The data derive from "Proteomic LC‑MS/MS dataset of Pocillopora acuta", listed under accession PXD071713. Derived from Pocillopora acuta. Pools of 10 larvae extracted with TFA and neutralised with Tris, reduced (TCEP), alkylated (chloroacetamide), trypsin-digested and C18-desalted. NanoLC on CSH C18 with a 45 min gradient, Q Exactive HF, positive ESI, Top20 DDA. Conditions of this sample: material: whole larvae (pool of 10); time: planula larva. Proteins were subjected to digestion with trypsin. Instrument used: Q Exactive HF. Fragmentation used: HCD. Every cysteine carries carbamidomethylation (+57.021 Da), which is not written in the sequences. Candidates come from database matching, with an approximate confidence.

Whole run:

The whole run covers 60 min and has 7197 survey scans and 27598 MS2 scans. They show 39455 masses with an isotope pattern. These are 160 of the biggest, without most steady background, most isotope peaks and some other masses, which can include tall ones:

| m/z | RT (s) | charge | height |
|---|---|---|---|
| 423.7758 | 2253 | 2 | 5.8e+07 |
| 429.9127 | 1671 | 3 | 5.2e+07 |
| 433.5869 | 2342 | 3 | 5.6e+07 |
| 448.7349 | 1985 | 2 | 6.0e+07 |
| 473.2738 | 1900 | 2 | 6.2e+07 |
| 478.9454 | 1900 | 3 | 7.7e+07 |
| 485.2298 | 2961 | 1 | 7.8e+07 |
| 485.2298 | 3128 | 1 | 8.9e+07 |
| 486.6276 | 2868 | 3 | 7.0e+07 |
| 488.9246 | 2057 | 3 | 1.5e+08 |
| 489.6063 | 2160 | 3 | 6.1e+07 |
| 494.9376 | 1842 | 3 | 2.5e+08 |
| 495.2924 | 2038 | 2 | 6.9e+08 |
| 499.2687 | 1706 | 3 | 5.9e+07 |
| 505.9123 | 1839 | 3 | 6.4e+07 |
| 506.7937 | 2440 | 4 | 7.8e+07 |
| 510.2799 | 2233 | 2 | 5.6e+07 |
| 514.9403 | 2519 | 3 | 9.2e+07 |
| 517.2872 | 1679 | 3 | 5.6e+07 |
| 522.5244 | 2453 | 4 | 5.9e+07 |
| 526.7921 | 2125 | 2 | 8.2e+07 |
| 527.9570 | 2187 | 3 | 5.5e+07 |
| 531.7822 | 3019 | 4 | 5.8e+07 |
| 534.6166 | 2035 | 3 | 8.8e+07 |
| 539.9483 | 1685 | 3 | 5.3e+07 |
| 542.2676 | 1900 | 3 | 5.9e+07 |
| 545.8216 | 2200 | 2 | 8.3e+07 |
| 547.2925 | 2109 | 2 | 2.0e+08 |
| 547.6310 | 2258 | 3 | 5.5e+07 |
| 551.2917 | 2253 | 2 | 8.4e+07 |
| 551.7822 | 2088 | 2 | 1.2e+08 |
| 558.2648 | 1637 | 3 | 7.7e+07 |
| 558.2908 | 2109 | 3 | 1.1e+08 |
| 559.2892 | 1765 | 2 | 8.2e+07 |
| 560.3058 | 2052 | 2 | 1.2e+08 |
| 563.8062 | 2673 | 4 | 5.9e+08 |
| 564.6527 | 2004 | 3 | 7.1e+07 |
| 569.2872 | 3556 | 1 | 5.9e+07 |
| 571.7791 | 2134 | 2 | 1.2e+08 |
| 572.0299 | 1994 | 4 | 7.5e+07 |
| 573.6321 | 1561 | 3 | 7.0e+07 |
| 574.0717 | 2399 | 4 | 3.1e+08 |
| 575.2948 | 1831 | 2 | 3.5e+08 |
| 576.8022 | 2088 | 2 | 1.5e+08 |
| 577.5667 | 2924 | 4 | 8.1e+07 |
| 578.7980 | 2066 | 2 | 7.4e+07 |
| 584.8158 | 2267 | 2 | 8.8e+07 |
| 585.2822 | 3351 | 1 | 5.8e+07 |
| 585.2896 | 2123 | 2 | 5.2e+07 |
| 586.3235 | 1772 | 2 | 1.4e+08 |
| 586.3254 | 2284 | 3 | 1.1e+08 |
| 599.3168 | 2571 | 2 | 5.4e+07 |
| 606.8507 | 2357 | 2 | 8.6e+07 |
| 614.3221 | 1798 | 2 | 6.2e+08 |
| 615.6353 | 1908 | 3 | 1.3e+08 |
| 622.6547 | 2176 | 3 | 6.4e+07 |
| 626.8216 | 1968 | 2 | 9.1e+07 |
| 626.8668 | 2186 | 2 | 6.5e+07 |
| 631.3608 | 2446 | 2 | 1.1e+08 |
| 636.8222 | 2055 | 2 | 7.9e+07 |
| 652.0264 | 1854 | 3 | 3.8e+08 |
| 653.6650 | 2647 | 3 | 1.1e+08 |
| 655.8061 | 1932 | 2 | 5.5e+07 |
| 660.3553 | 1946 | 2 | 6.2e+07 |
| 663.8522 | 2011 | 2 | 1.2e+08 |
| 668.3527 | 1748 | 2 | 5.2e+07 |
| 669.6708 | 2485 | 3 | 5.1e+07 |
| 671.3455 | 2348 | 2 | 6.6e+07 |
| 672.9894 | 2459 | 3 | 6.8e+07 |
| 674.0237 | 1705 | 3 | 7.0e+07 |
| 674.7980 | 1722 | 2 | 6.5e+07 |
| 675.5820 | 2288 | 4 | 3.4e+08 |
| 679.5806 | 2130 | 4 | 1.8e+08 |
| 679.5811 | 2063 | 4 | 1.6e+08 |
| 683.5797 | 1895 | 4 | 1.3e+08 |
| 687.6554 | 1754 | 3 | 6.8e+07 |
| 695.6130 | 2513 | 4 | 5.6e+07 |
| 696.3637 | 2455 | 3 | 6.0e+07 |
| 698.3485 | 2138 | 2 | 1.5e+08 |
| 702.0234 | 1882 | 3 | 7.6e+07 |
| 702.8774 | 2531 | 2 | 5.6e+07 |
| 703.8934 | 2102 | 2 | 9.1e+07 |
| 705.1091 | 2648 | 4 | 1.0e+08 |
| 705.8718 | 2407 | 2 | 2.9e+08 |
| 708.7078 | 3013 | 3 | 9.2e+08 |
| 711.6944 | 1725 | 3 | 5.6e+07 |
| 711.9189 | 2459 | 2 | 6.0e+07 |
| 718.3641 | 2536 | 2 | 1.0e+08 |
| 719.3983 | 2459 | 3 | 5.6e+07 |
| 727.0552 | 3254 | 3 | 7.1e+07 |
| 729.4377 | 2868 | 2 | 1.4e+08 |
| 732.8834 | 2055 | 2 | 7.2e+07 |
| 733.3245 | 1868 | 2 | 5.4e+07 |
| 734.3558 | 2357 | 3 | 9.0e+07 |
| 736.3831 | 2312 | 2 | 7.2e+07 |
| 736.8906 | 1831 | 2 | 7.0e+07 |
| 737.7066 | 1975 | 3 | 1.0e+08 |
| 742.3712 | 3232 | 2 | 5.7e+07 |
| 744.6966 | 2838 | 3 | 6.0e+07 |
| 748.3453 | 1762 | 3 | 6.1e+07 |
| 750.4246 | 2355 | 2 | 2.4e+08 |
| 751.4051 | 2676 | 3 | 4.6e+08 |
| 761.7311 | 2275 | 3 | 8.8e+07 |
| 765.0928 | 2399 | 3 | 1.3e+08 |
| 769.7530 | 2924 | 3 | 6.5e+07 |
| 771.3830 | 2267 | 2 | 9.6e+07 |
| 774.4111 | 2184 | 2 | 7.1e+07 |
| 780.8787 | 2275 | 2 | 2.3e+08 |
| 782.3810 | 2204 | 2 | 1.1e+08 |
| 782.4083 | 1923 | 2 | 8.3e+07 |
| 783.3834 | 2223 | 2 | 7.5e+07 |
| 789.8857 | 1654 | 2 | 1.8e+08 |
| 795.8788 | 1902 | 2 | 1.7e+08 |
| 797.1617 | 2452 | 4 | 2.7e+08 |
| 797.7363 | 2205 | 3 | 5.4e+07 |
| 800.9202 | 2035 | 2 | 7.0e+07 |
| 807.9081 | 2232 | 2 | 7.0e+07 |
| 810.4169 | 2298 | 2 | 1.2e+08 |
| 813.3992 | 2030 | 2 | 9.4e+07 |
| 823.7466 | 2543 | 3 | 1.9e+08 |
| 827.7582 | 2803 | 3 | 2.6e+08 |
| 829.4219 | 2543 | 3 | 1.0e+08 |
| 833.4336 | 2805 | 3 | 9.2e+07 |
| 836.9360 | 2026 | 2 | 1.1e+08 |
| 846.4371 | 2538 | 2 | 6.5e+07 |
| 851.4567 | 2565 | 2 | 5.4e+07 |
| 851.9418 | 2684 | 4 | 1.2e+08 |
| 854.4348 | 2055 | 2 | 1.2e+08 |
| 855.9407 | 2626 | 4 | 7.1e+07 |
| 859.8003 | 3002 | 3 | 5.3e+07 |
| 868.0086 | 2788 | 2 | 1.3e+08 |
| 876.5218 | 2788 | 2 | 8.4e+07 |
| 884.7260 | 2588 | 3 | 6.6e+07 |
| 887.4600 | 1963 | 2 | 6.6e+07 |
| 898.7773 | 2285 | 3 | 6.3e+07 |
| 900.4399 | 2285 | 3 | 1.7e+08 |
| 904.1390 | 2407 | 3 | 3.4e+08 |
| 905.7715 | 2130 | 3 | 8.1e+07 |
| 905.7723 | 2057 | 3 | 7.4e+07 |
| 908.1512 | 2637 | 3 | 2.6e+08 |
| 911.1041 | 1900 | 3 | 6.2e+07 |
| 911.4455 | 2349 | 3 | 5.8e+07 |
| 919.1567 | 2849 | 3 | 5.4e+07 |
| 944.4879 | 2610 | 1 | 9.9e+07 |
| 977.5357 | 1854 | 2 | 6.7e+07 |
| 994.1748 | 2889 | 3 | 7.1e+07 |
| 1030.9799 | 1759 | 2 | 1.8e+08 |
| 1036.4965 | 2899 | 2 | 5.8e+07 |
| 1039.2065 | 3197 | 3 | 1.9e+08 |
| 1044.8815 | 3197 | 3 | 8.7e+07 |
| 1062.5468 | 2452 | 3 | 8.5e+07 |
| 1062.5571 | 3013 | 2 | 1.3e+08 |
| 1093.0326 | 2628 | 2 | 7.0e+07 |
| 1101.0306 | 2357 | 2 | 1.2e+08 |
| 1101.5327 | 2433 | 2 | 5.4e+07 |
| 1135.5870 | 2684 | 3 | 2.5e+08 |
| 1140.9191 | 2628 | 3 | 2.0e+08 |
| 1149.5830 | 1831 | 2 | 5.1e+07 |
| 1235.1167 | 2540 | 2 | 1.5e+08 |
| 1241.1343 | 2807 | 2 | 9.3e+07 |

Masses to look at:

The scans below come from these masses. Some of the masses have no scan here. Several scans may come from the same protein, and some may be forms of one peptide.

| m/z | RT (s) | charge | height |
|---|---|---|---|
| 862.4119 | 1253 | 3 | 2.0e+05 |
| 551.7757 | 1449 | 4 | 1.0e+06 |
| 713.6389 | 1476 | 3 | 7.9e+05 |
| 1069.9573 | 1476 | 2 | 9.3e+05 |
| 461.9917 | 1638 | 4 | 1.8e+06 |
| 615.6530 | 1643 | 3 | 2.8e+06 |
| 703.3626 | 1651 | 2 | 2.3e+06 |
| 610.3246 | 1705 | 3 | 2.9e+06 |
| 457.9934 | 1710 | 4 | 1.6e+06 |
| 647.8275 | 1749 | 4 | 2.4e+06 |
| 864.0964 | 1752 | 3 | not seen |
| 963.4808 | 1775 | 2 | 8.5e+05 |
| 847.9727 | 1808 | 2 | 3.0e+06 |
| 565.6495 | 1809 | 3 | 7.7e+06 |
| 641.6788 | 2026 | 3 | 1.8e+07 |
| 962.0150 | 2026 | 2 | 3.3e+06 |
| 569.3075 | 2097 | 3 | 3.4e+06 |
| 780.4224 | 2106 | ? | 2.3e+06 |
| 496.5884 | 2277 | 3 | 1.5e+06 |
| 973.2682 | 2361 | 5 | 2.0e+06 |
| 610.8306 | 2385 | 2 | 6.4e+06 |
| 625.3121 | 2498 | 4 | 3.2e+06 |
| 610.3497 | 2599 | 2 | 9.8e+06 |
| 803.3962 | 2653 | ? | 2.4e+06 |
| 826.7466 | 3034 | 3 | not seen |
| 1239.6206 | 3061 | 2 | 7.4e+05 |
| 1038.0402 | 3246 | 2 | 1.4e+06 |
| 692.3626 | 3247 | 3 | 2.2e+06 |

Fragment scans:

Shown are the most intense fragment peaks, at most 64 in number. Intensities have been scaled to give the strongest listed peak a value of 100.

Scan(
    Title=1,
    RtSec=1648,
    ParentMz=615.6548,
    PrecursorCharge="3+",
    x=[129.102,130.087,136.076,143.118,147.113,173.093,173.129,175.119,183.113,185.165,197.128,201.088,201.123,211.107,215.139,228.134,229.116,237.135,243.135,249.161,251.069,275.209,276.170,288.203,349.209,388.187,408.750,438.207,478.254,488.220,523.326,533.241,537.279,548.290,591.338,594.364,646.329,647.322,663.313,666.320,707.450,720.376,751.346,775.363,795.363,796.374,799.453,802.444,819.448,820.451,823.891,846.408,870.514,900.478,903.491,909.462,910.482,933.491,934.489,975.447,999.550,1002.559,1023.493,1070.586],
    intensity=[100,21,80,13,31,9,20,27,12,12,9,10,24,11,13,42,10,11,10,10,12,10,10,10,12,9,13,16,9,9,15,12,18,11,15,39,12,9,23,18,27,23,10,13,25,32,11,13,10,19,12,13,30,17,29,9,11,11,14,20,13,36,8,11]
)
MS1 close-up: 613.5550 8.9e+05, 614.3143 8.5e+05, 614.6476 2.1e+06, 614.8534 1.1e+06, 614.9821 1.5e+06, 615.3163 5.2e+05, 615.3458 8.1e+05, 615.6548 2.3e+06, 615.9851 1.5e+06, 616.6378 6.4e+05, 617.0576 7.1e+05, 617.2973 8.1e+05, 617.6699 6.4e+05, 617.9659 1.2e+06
What it could be:
1. M[+15.9949]KQELEAEYLATFKK (0.99)
From: Sorting nexin (PMEA_00013093, A0AAU9WW51, Pocillopora meandrina)
Fragment matches: y1-18 = 129.102; y1-17 = 130.087; immonium Y = 136.076; y1 = 147.113; y2 = 275.209; b6^2 = 388.187; b8^2 = 488.220; y4 = 523.326; b4 = 533.241; y5 = 594.364; b5 = 646.329; y6 = 707.450; b6 = 775.363; b7 = 846.408; y7 = 870.514; b8 = 975.447; y8 = 999.550; y9 = 1070.586
Apparently also in the isolation window: HTQAVEELNVELETTK (3+, m/z 614.32): y3 = 349.209; b4 = 438.207; y4 = 478.254; b5 = 537.279; y5 = 591.338; b6 = 666.320; y6 = 720.376; b7 = 795.363; y7 = 819.448; y8 = 933.491

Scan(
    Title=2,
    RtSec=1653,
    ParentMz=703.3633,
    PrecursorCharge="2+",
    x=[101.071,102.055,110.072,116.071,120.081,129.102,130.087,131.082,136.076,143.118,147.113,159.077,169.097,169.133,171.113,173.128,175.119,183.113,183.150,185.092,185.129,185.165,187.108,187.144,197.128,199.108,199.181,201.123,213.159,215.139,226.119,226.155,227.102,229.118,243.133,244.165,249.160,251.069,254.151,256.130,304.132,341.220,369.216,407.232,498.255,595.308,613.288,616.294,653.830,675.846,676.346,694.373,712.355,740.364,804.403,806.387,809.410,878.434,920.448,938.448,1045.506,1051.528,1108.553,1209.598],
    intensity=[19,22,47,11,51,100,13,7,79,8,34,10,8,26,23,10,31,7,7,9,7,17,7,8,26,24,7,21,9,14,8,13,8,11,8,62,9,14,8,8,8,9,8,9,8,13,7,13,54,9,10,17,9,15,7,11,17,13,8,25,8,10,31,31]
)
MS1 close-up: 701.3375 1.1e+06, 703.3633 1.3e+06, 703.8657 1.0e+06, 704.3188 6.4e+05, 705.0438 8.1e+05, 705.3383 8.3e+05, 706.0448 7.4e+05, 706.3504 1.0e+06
What it could be:
1. VPTGLEDVSTYPK (0.99)
From: Dipeptidase (pdam_00016719, A0A3M6TMJ7, Pocillopora damicornis)
Fragment matches: immonium E = 102.055; y1-18 = 129.102; y1-17 = 130.087; immonium Y = 136.076; y1 = 147.113; a2 = 169.133; b2 = 197.128; y2-18 = 226.155; y2 = 244.165; int PTG = 256.130; int PTGL = 369.216; y3 = 407.232; int PTGLE = 498.255; y5 = 595.308; y12^2 = 653.830; y6 = 694.373; b7 = 712.355; y7 = 809.410; y8 = 938.448; y9 = 1051.528; y10 = 1108.553; y11 = 1209.598

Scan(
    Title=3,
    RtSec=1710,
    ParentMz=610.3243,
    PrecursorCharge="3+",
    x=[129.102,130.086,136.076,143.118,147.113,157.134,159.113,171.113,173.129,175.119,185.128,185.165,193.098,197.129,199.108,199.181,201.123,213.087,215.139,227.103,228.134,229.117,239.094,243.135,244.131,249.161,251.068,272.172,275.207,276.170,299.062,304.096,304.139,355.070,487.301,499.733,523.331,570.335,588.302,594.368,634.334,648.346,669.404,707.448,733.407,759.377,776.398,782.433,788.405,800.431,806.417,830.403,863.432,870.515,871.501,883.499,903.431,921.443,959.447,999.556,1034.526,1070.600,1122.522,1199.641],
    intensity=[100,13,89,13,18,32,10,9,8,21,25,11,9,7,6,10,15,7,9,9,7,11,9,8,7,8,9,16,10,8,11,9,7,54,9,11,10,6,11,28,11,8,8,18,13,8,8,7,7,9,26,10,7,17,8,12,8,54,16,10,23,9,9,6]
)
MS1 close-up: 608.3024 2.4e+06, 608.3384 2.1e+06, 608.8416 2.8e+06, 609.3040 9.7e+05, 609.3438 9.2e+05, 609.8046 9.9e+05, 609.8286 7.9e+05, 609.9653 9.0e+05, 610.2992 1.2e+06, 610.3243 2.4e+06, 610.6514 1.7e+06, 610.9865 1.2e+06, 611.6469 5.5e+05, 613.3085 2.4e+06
Compared with scan 1, this peptide measures about 15.99 Da lighter. Shared peaks include scan 1's y1, y2, y4, y5, y6, y7, y8 and y9. Moved by the same mass: scan 1's b6 to 759.377, b7 to 830.403, b8 to 959.447.
What it could be:
1. MKQELEAEYLATFKK (0.99)
From: Sorting nexin (PMEA_00013093, A0AAU9WW51, Pocillopora meandrina)
Fragment matches: y1-18 = 129.102; y1-17 = 130.086; immonium Y = 136.076; y1 = 147.113; y2 = 275.207; y4 = 523.331; y5 = 594.368; y11-17^2 = 648.346; y6 = 707.448; b6 = 759.377; y13-18^2 = 776.398; b7 = 830.403; y7 = 870.515; b8 = 959.447; y8 = 999.556; y9 = 1070.600; b9 = 1122.522; y10 = 1199.641

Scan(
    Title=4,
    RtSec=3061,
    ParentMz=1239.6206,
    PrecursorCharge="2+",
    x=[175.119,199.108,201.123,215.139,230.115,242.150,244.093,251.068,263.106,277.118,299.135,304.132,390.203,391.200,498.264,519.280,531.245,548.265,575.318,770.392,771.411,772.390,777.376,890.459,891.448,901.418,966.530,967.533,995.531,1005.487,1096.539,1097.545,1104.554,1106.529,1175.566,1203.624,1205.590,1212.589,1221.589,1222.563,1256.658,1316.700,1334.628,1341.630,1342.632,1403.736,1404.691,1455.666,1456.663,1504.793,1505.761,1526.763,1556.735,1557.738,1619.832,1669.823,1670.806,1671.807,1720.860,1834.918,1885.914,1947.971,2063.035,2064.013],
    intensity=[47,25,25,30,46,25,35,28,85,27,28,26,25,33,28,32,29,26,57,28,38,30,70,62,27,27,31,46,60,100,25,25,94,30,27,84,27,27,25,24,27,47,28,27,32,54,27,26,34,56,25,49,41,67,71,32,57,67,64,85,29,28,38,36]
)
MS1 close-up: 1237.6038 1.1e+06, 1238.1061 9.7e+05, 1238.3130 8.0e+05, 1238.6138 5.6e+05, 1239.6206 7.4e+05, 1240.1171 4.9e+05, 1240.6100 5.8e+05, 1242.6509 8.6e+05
What it could be:
1. TQSVDLNTDTSLVVDISDALSER (0.90)
From: Sorting nexin (PMEA_00013093, A0AAU9WW51, Pocillopora meandrina)
Fragment matches: y1 = 175.119; int SL = 201.123; b2 = 230.115; b3-18 = 299.135; y3 = 391.200; b5 = 531.245; y5 = 575.318; y7 = 777.376; y8 = 890.459; y9 = 1005.487; y10 = 1104.554; y11 = 1203.624; y12 = 1316.700; y13 = 1403.736; y14 = 1504.793; y15 = 1619.832; y16 = 1720.860; y17 = 1834.918; b18-18 = 1885.914; y18 = 1947.971; y19 = 2063.035

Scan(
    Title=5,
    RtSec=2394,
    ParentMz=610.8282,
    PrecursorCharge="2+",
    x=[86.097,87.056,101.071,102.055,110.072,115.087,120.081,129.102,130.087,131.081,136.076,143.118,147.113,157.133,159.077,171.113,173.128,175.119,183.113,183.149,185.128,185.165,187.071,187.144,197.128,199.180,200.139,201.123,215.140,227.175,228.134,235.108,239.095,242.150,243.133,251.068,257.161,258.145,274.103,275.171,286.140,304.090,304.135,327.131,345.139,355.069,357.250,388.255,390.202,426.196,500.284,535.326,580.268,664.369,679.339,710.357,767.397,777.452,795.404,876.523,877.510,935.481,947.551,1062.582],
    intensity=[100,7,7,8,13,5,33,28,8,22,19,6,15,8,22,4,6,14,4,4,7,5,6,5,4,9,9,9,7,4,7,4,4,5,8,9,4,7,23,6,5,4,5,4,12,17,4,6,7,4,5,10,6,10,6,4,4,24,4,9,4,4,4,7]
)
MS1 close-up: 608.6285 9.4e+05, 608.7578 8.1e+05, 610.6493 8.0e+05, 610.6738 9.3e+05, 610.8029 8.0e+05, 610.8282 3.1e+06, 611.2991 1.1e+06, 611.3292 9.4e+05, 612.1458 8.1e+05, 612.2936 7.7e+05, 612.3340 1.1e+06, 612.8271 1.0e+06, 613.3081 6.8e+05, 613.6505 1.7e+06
What it could be:
1. SADAVLEFLQK (0.99)
From: Thioredoxin domain-containing protein (pdam_00020748, A0A3M6TB41, Pocillopora damicornis)
Fragment matches: immonium L/I = 86.097; immonium Q = 101.071; immonium E = 102.055; immonium F = 120.081; y1-18 = 129.102; y1-17 = 130.087; a2 = 131.081; int AV-28 = 143.118; y1 = 147.113; b2 = 159.077; int AV = 171.113; int AD = 187.071; int LE-28 = 215.140; int LQ = 242.150; int LE = 243.133; y2-18 = 257.161; y2-17 = 258.145; b3 = 274.103; y2 = 275.171; int DAV = 286.140; b4-18 = 327.131; b4 = 345.139; y3 = 388.255; int LEF = 390.202; b5-18 = 426.196; y4 = 535.326; y5 = 664.369; y6 = 777.452; y7 = 876.523; y8 = 947.551; y9 = 1062.582

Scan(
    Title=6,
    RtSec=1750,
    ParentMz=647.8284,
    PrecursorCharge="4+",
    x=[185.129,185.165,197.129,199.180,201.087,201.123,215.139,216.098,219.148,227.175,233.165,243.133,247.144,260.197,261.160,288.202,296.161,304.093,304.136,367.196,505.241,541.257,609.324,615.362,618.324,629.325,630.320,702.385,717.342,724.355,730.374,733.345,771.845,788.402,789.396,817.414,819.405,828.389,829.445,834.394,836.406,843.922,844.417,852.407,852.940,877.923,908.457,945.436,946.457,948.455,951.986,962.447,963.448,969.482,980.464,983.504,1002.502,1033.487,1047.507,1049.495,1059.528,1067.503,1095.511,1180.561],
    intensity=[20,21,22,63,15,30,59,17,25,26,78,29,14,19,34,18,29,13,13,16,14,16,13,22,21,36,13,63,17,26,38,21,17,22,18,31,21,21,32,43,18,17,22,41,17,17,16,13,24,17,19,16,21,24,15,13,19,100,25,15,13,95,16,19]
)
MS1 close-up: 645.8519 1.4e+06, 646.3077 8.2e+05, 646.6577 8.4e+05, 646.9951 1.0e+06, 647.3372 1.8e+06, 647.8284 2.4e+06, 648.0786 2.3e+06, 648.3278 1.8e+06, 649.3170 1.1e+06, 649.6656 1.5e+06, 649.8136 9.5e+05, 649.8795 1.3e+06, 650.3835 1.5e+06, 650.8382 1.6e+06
What it could be:
1. EIAAAETAQQTASEKFEHISEVAK (0.60)
2. other (0.40)
From: Sorting nexin (PMEA_00013093, A0AAU9WW51, Pocillopora meandrina), if the peptide is right
Fragment matches: y2-17 = 201.123; a2 = 215.139; b2 = 243.133; b3-18 = 296.161; b4-18 = 367.196; y14^2 = 788.402; y15-17^2 = 843.922; y15-17^2 M+1 = 844.417; y17^2 = 951.986; b18-17^2 = 963.448; y18^2 = 1002.502

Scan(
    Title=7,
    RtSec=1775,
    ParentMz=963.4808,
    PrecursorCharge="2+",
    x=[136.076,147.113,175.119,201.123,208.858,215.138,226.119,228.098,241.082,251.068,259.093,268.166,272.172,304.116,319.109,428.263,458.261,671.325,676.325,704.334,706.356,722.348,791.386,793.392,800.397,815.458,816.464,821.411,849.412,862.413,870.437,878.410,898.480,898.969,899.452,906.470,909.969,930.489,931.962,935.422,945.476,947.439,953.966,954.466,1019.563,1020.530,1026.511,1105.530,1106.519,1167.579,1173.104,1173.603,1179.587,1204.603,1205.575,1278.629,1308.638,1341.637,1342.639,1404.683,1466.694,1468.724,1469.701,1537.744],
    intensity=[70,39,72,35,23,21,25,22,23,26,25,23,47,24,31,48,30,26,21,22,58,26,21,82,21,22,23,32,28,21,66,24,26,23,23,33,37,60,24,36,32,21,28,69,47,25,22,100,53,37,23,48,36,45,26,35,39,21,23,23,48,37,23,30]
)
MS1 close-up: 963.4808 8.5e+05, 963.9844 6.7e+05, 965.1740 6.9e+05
What it could be:
1. EVAGIDHVGLGGDYDGVPR (0.90)
From: Dipeptidase (pdam_00016719, A0A3M6TMJ7, Pocillopora damicornis)
Fragment matches: immonium Y = 136.076; y1 = 175.119; a2 = 201.123; y2 = 272.172; y4 = 428.263; y13^2 = 671.325; b7-18 = 704.334; y6 = 706.356; b7 = 722.348; b8 = 821.411; y17^2 = 849.412; y8 = 878.410; y9 = 935.422; p-18^2 = 954.466; y11 = 1105.530; y12 = 1204.603; y13 = 1341.637; y13 M+1 = 1342.639

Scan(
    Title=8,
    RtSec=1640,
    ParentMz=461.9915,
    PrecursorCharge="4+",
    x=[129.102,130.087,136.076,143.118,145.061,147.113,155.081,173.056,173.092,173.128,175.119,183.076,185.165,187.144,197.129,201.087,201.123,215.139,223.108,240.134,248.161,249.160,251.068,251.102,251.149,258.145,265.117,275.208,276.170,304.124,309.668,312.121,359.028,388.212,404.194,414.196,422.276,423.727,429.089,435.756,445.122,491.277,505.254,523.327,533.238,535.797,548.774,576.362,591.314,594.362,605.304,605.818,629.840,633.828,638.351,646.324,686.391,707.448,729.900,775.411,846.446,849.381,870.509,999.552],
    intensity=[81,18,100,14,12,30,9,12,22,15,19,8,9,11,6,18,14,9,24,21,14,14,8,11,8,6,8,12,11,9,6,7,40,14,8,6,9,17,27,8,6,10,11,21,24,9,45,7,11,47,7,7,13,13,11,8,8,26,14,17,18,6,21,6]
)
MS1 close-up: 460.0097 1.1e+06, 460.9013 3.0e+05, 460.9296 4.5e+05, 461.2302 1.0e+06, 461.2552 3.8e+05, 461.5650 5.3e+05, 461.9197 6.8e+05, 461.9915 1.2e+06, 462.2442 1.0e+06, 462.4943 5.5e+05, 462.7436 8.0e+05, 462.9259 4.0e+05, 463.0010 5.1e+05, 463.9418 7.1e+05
Same neutral mass as scan 1, in a different charge state and at about the same time. Shared peaks include scan 1's b5, y1, y2, y4, y5, y6, y7 and y8.
What it could be:
1. M[+15.9949]KQELEAEYLATFKK (0.99)
From: Sorting nexin (PMEA_00013093, A0AAU9WW51, Pocillopora meandrina)
Fragment matches: y1-18 = 129.102; y1-17 = 130.087; immonium Y = 136.076; y1 = 147.113; y2 = 275.208; b3 = 404.194; y3 = 422.276; y7^2 = 435.756; y8-18^2 = 491.277; y4 = 523.327; b4 = 533.238; y9^2 = 535.797; y10-18^2 = 591.314; y5 = 594.362; b5 = 646.324; y6 = 707.448; y7 = 870.509; y8 = 999.552

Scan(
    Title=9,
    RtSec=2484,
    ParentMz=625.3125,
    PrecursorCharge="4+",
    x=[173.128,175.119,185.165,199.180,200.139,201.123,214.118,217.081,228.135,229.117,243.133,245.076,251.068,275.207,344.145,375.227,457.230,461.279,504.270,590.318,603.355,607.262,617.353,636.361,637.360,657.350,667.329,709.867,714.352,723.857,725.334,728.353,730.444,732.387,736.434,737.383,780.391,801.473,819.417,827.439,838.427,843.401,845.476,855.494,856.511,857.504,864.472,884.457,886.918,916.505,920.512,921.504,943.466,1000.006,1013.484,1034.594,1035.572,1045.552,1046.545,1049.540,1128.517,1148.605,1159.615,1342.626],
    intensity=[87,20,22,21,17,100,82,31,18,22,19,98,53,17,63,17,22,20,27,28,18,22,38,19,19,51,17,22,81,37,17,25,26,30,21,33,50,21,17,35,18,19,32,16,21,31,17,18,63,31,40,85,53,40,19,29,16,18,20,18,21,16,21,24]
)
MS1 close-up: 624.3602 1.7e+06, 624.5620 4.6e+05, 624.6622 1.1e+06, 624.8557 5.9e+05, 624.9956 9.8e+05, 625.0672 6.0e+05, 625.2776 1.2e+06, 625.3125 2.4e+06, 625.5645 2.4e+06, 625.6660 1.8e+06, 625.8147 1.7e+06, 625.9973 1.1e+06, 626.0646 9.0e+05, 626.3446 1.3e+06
What it could be:
1. GVDEVLLSSQKDVDEFFEGEKK (0.99)
From: Sorting nexin (PMEA_00013093, A0AAU9WW51, Pocillopora meandrina)
Fragment matches: y2 = 275.207; y4 = 461.279; y5 = 590.318; y6 = 737.383; y14^2 = 843.401; y7 = 884.457; y15^2 = 886.918; y16^2 = 943.466; y17^2 = 1000.006; y8 = 1013.484; y18^2 = 1049.540; y9 = 1128.517; y11 = 1342.626
Apparently also in the isolation window: NRLNSELEDALIDLEK (3+, m/z 624.66): y4 = 504.270; y5 = 617.353; b6 = 714.352; y7 = 801.473; b7 = 827.439; y8 = 916.505

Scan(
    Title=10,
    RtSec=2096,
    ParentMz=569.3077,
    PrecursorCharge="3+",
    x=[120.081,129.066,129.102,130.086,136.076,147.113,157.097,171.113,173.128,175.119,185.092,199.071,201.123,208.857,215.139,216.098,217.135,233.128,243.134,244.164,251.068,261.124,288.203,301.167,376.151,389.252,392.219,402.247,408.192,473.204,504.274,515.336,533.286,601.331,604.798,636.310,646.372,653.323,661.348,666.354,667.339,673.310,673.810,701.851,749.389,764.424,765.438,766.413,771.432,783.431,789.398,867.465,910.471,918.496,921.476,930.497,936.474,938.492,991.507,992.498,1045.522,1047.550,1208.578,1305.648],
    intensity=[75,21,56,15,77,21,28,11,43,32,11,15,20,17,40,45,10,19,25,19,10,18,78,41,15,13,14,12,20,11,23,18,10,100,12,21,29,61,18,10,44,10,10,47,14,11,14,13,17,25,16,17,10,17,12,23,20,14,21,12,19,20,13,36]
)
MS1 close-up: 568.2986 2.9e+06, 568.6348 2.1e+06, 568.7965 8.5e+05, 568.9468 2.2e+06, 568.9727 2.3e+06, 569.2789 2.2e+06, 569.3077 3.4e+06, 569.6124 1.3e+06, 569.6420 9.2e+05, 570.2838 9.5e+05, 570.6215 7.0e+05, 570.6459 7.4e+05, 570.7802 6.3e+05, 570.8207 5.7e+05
What it could be:
1. IESSLKEFGIPTDLR via the M+1 peak (0.99)
From: PurE domain-containing protein (pdam_00016120, A0A3M6UB43, Pocillopora damicornis)
Fragment matches: immonium F = 120.081; y1 = 175.119; a2 = 215.139; b2 = 243.134; y2 = 288.203; y5^2 = 301.167; y4 = 504.274; y5 = 601.331; y7 = 771.432; y8 = 918.496; b9 = 991.507; y9 = 1047.550

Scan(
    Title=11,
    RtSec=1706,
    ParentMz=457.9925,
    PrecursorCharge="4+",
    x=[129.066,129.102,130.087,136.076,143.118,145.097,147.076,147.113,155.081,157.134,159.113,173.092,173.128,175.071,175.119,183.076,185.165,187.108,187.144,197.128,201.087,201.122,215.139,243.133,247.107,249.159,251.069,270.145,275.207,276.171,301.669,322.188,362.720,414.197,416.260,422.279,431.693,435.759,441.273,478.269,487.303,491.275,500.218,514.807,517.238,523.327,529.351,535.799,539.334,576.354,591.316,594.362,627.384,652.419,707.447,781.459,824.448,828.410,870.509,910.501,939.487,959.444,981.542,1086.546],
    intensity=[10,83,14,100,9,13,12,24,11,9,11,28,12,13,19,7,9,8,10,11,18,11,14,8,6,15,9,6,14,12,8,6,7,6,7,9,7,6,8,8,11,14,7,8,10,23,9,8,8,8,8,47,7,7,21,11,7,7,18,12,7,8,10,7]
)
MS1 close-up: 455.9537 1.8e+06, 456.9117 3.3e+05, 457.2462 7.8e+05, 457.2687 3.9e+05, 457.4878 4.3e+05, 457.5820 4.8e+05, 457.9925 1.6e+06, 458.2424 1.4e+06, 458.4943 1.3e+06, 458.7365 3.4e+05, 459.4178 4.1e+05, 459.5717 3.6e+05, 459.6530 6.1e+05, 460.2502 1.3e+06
Same neutral mass as scan 3, in a different charge state and at about the same time. Recurring here: scan 3's b8, y1, y2, y4, y5, y6 and y7.
What it could be:
1. MKQELEAEYLATFKK (0.99)
From: Sorting nexin (PMEA_00013093, A0AAU9WW51, Pocillopora meandrina)
Fragment matches: y1-18 = 129.102; y1-17 = 130.087; immonium Y = 136.076; y1 = 147.113; y2 = 275.207; y3 = 422.279; y7^2 = 435.759; y8-18^2 = 491.275; b4-17 = 500.218; b4 = 517.238; y4 = 523.327; y9^2 = 535.799; y5-18 = 576.354; y10-18^2 = 591.316; y5 = 594.362; y6 = 707.447; y7 = 870.509; b8 = 959.444; y8-18 = 981.542

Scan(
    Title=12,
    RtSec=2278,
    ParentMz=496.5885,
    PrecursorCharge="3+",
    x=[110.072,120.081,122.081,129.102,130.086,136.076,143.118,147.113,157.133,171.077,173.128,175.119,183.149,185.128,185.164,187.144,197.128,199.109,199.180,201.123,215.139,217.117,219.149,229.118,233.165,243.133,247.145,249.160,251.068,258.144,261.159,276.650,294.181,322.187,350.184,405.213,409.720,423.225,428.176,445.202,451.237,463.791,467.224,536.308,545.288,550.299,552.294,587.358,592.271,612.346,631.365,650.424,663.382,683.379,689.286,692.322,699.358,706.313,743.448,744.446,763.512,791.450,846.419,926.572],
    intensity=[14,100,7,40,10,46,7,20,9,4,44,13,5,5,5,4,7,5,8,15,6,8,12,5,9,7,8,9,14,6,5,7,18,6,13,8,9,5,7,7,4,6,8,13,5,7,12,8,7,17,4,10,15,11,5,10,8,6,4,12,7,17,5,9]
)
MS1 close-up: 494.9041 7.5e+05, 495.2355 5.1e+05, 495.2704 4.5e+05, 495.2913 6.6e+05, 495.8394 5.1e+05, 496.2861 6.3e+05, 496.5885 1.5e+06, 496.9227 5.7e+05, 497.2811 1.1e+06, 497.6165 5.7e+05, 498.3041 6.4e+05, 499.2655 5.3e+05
What it could be:
1. KDSNFNVFLEFK (0.99)
From: Sorting nexin (PMEA_00013093, A0AAU9WW51, Pocillopora meandrina)
Fragment matches: immonium F = 120.081; y1-18 = 129.102; y1-17 = 130.086; y1 = 147.113; y2 = 294.181; y3-18 = 405.213; y3 = 423.225; b4-17 = 428.176; b4 = 445.202; y4 = 536.308; b5 = 592.271; y5 = 683.379; b6-17 = 689.286; b6 = 706.313

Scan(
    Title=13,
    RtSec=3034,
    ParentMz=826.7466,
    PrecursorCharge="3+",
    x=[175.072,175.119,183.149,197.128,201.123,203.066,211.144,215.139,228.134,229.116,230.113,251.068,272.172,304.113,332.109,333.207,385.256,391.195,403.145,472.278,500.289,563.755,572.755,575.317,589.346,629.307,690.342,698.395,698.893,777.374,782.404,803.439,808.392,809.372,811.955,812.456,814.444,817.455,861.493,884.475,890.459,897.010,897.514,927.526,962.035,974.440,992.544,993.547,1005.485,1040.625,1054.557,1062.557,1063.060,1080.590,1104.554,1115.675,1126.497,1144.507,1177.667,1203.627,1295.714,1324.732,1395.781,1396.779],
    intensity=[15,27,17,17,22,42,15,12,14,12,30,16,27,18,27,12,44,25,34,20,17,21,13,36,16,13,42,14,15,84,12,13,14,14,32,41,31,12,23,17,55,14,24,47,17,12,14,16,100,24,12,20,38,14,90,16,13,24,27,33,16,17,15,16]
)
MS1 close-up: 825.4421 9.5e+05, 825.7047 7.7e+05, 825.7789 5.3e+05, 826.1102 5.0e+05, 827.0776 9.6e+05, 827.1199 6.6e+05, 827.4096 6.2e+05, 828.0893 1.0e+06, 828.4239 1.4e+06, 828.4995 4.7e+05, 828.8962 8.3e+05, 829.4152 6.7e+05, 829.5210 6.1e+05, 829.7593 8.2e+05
Same neutral mass as scan 4, at another charge and at about the same time. The peaks in common include scan 4's y1, y3, y5, y7, y8, y9, y10 and y11.
What it could be:
1. TQSVDLNTDTSLVVDISDALSER (0.99)
From: Sorting nexin (PMEA_00013093, A0AAU9WW51, Pocillopora meandrina)
Fragment matches: y1 = 175.119; b2 = 230.113; int DTS = 304.113; y3 = 391.195; y5 = 575.317; y6 = 690.342; y7 = 777.374; y8 = 890.459; b9 = 974.440; y9 = 1005.485; y10 = 1104.554; b11-18 = 1144.507; y11 = 1203.627

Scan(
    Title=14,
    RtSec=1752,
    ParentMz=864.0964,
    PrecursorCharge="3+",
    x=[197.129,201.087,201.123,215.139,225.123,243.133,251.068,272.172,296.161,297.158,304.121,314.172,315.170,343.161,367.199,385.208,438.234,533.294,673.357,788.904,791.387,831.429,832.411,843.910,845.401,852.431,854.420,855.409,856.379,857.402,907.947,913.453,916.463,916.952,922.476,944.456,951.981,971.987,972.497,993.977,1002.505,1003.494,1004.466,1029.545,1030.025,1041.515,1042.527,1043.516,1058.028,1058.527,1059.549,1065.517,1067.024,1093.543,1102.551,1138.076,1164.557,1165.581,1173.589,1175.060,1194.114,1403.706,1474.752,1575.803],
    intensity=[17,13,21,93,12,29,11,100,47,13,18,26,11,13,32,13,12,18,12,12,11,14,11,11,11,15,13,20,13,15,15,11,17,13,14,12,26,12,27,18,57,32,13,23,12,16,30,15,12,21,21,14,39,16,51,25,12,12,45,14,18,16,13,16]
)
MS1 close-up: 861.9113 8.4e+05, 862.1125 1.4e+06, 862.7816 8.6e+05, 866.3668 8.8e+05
What it could be:
1. EIAAAETAQQTASEKFEHISEVAK via the M+2 peak (0.99)
From: Sorting nexin (PMEA_00013093, A0AAU9WW51, Pocillopora meandrina)
Fragment matches: int AE = 201.087; y2-17 = 201.123; a2 = 215.139; b2-18 = 225.123; b2 = 243.133; b3-18 = 296.161; b3 = 314.172; int AAAE = 343.161; b4-18 = 367.199; b4 = 385.208; b5-18 = 438.234; y5 = 533.294; y15-17^2 = 843.910; y15^2 = 852.431; y16-17^2 = 907.947; y16^2 = 916.463; y17^2 = 951.981; y18^2 = 1002.505; y9-17 = 1042.527; y19-18^2 = 1058.028; y19-17^2 = 1058.527; y9 = 1059.549; y19^2 = 1067.024; y20-18^2 = 1093.543; y20^2 = 1102.551; y21^2 = 1138.076; y22^2 = 1173.589; y12 = 1403.706; y13 = 1474.752; y14 = 1575.803

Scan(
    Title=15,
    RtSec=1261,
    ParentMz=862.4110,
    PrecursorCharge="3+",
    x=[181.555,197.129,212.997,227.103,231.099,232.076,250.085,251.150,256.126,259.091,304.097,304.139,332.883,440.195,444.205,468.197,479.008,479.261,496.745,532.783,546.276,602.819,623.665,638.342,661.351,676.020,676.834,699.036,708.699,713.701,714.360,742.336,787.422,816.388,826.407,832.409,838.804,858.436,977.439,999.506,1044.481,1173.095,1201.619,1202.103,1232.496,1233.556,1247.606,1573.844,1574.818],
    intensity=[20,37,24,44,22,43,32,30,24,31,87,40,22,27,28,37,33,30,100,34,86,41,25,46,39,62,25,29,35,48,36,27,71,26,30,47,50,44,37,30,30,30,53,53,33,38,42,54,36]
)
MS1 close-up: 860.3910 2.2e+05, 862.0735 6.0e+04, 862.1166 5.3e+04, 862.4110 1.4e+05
What it could be:
1. LNQHHPGHAVIFMGSPSDVDHCK via the M+2 peak (0.80)
2. other (0.20)
From: PurE domain-containing protein (pdam_00016120, A0A3M6UB43, Pocillopora damicornis), if the peptide is right
Fragment matches: y3 = 444.205; b9^2 = 496.745; b10^2 = 546.276; b11^2 = 602.819; y18^2 = 977.439; y11 = 1232.496

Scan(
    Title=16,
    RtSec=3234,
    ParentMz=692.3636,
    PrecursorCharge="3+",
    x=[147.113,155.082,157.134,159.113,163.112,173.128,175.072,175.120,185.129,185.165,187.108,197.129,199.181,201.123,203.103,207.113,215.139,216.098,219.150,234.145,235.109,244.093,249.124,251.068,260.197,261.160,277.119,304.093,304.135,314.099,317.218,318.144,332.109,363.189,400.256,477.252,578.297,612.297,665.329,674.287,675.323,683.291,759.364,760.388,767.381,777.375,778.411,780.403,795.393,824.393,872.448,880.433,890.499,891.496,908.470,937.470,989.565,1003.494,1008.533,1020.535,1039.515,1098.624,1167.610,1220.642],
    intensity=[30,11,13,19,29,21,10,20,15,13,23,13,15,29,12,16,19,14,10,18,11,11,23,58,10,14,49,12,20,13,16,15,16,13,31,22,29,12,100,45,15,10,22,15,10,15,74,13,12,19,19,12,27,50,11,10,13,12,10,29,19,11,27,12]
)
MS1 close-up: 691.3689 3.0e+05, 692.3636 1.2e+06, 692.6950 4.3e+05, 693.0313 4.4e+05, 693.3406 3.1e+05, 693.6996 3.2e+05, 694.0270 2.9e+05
What it could be:
1. FSTVTTSAIFELLSTCGIK (0.99)
From: PurE domain-containing protein (pdam_00016120, A0A3M6UB43, Pocillopora damicornis)
Fragment matches: y1 = 147.113; y3^2 = 159.113; a2 = 207.113; b2 = 235.109; y2 = 260.197; y3 = 317.218; b3-18 = 318.144; y4 = 477.252; y5 = 578.297; y6 = 665.329; b8-18 = 777.375; y7 = 778.411; b8 = 795.393; y8 = 891.496; b9 = 908.470; y9 = 1020.535; y10 = 1167.610

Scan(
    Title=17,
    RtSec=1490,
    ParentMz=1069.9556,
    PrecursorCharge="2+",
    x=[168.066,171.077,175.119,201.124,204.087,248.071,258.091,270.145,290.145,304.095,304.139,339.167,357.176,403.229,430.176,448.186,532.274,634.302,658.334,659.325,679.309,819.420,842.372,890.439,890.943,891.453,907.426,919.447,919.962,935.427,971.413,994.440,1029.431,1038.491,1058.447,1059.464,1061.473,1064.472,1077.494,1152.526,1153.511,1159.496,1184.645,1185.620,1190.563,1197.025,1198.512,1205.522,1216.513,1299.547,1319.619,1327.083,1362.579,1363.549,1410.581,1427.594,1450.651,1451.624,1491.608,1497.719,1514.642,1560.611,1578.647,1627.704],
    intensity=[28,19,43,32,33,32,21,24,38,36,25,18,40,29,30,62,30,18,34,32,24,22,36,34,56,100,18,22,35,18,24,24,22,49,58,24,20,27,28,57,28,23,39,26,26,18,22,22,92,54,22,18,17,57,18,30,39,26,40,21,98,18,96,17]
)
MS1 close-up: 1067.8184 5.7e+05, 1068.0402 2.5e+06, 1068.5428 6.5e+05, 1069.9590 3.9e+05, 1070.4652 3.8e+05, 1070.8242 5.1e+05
What it could be:
1. ISSCISQM[+15.9949]GTSEYM[+15.9949]EIDR (0.99)
From: Sorting nexin (PMEA_00013093, A0AAU9WW51, Pocillopora meandrina)
Fragment matches: y1 = 175.119; b2 = 201.124; b3-18 = 270.145; y2 = 290.145; y3 = 403.229; b4-18 = 430.176; b4 = 448.186; y4 = 532.274; y5 = 679.309; y6 = 842.372; y7 = 971.413; y8 = 1058.447; y9 = 1159.496; y10-18 = 1198.512; y10 = 1216.513; y11-64 = 1299.547; y11 = 1363.549; y12 = 1491.608; y13-64 = 1514.642; y13 = 1578.647

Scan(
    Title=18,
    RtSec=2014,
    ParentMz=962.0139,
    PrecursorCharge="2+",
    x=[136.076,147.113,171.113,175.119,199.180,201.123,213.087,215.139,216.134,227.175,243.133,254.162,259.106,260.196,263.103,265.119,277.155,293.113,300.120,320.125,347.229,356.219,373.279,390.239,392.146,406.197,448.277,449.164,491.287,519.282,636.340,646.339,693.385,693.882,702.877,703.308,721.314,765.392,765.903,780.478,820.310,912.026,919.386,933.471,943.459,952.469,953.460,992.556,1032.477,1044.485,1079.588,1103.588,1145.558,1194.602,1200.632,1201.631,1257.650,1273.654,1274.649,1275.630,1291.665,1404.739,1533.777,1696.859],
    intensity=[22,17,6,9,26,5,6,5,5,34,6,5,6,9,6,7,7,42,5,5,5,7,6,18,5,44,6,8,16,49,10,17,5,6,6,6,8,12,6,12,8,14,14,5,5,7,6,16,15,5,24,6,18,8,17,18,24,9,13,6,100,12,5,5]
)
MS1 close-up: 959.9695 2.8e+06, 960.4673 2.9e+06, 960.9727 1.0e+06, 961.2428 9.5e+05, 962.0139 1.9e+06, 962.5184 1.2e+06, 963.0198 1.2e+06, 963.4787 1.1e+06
What it could be:
1. IIYELPDSPDGNHVLLK (0.99)
From: PurE domain-containing protein (pdam_00016120, A0A3M6UB43, Pocillopora damicornis)
Fragment matches: immonium Y = 136.076; y1 = 147.113; a2 = 199.180; int PD = 213.087; int EL-28 = 215.139; b2 = 227.175; int EL = 243.133; y2 = 260.196; int YE-28 = 265.119; int IY = 277.155; int YE = 293.113; int PDS = 300.120; y3 = 373.279; b3 = 390.239; int IYE = 406.197; a4 = 491.287; b4 = 519.282; y12^2 = 646.339; y13-18^2 = 693.882; y13^2 = 702.877; y7 = 780.478; y9 = 992.556; y10 = 1079.588; y11 = 1194.602; y12-18 = 1273.654; y12-17 = 1274.649; y12 = 1291.665; y13 = 1404.739; y14 = 1533.777; y15 = 1696.859

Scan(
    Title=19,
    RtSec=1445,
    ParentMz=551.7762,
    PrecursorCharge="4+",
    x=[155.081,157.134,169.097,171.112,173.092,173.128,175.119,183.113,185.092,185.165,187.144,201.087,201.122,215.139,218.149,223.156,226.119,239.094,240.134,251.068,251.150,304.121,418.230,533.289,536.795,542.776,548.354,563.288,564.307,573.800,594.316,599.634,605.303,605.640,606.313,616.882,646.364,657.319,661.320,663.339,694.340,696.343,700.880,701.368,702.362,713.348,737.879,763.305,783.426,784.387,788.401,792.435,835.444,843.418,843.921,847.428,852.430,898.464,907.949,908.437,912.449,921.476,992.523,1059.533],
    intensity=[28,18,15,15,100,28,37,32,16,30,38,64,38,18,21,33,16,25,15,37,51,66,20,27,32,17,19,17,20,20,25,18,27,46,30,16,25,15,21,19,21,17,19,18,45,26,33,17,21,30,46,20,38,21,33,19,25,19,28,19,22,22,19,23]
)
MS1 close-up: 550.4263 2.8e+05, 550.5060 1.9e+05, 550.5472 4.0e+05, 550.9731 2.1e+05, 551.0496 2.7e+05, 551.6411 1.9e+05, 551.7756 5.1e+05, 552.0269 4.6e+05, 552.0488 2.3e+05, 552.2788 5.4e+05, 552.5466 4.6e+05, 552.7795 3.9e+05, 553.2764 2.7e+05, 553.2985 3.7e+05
What it could be:
1. AETAQQTASEKFEHISEVAK (0.99)
From: Sorting nexin (PMEA_00013093, A0AAU9WW51, Pocillopora meandrina)
Fragment matches: a2 = 173.092; b2 = 201.087; y2-17 = 201.122; y2 = 218.149; y5 = 533.289; y10^2 = 594.316; y6 = 646.364; y12^2 = 702.362; y13^2 = 737.879; y7 = 783.426; y14^2 = 788.401; y15-18^2 = 843.418; y15-17^2 = 843.921; y15^2 = 852.430; y16-17^2 = 907.949; y9 = 1059.533

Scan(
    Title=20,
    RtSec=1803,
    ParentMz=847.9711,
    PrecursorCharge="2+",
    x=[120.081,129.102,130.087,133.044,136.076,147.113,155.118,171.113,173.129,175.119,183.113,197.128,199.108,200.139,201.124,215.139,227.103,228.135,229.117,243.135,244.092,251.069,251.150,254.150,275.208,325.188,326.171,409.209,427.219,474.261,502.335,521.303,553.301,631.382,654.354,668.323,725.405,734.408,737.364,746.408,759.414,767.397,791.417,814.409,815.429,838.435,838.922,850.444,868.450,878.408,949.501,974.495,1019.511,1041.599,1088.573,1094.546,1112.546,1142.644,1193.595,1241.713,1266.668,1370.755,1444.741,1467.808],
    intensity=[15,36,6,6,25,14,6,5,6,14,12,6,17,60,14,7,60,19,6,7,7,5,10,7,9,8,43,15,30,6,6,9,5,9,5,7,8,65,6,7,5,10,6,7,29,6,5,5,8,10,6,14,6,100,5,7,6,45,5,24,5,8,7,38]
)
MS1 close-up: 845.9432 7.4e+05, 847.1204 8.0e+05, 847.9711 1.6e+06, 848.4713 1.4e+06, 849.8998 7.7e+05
What it could be:
1. NLPEVTPEALEQVKK (0.99)
From: PurE domain-containing protein (pdam_00016120, A0A3M6UB43, Pocillopora damicornis)
Fragment matches: y1-18 = 129.102; y1-17 = 130.087; y1 = 147.113; int TP-28 = 171.113; int VT-28 = 173.129; int VT-18 = 183.113; int TP = 199.108; a2 = 200.139; int VT = 201.124; int LE-28 = 215.139; int PE = 227.103; b2 = 228.135; int EV = 229.117; int LE = 243.135; y2 = 275.208; b3 = 325.188; int PEV = 326.171; int PEVT = 427.219; y4 = 502.335; y9^2 = 521.303; b5 = 553.301; y5 = 631.382; int PEALEQ = 668.323; y13-18^2 = 725.405; y13^2 = 734.408; y9 = 1041.599; y10 = 1142.644; y11 = 1241.713; y12 = 1370.755; y13 = 1467.808

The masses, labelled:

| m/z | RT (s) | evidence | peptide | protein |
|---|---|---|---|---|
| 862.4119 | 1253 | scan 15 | LNQHHPGHAVIFMGSPSDVDHCK via the M+2 peak (uncertain) | PurE domain-containing protein (A0A3M6UB43), if the peptide is right |
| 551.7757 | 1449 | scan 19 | AETAQQTASEKFEHISEVAK | Sorting nexin (A0AAU9WW51) |
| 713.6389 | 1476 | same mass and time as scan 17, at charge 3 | ISSCISQM[+15.9949]GTSEYM[+15.9949]EIDR | Sorting nexin (A0AAU9WW51) |
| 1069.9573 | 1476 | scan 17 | ISSCISQM[+15.9949]GTSEYM[+15.9949]EIDR | Sorting nexin (A0AAU9WW51) |
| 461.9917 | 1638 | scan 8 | M[+15.9949]KQELEAEYLATFKK | Sorting nexin (A0AAU9WW51) |
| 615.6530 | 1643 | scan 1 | M[+15.9949]KQELEAEYLATFKK | Sorting nexin (A0AAU9WW51) |
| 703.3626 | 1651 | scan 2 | VPTGLEDVSTYPK | Dipeptidase (A0A3M6TMJ7) |
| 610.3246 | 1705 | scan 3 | MKQELEAEYLATFKK | Sorting nexin (A0AAU9WW51) |
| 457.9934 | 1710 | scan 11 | MKQELEAEYLATFKK | Sorting nexin (A0AAU9WW51) |
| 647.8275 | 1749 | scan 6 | EIAAAETAQQTASEKFEHISEVAK (uncertain) | Sorting nexin (A0AAU9WW51), if the peptide is right |
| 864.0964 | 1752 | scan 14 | EIAAAETAQQTASEKFEHISEVAK via the M+2 peak | Sorting nexin (A0AAU9WW51) |
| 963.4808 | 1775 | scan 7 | EVAGIDHVGLGGDYDGVPR | Dipeptidase (A0A3M6TMJ7) |
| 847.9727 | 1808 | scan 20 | NLPEVTPEALEQVKK | PurE domain-containing protein (A0A3M6UB43) |
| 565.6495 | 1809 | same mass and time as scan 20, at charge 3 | NLPEVTPEALEQVKK | PurE domain-containing protein (A0A3M6UB43) |
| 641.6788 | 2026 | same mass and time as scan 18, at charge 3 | IIYELPDSPDGNHVLLK | PurE domain-containing protein (A0A3M6UB43) |
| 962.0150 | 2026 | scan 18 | IIYELPDSPDGNHVLLK | PurE domain-containing protein (A0A3M6UB43) |
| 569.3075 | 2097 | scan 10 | IESSLKEFGIPTDLR via the M+1 peak | PurE domain-containing protein (A0A3M6UB43) |
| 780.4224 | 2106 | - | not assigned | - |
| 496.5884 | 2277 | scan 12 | KDSNFNVFLEFK | Sorting nexin (A0AAU9WW51) |
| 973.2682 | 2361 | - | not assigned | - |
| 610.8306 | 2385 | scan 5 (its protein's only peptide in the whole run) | SADAVLEFLQK | Thioredoxin domain-containing protein (A0A3M6TB41) (rests on one peptide) |
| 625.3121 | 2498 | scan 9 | GVDEVLLSSQKDVDEFFEGEKK | Sorting nexin (A0AAU9WW51) |
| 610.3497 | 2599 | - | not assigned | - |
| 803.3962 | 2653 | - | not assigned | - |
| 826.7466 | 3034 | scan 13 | TQSVDLNTDTSLVVDISDALSER | Sorting nexin (A0AAU9WW51) |
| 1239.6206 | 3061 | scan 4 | TQSVDLNTDTSLVVDISDALSER | Sorting nexin (A0AAU9WW51) |
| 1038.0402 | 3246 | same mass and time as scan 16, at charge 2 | FSTVTTSAIFELLSTCGIK | PurE domain-containing protein (A0A3M6UB43) |
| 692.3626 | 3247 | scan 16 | FSTVTTSAIFELLSTCGIK | PurE domain-containing protein (A0A3M6UB43) |

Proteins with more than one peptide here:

- Scans 1, 3, 4, 8, 9, 11, 12, 13, 14, 17 and 19: 7 peptides of Sorting nexin (PMEA_00013093, A0AAU9WW51, Pocillopora meandrina). These scans cover residues 18-40, 122-136, 156-167, 191-212, 245-262 and 333-356 of its 402 residues. Scan 6 may belong here too.
- Scans 2 and 7: 2 peptides of Dipeptidase (pdam_00016719, A0A3M6TMJ7, Pocillopora damicornis). These scans cover residues 314-345 of its 415 residues.
- Scans 10, 16, 18 and 20: 4 peptides of PurE domain-containing protein (pdam_00016120, A0A3M6UB43, Pocillopora damicornis). These scans cover residues 23-39, 61-79, 238-252 and 288-302 of its 426 residues. Scan 15 may belong here too.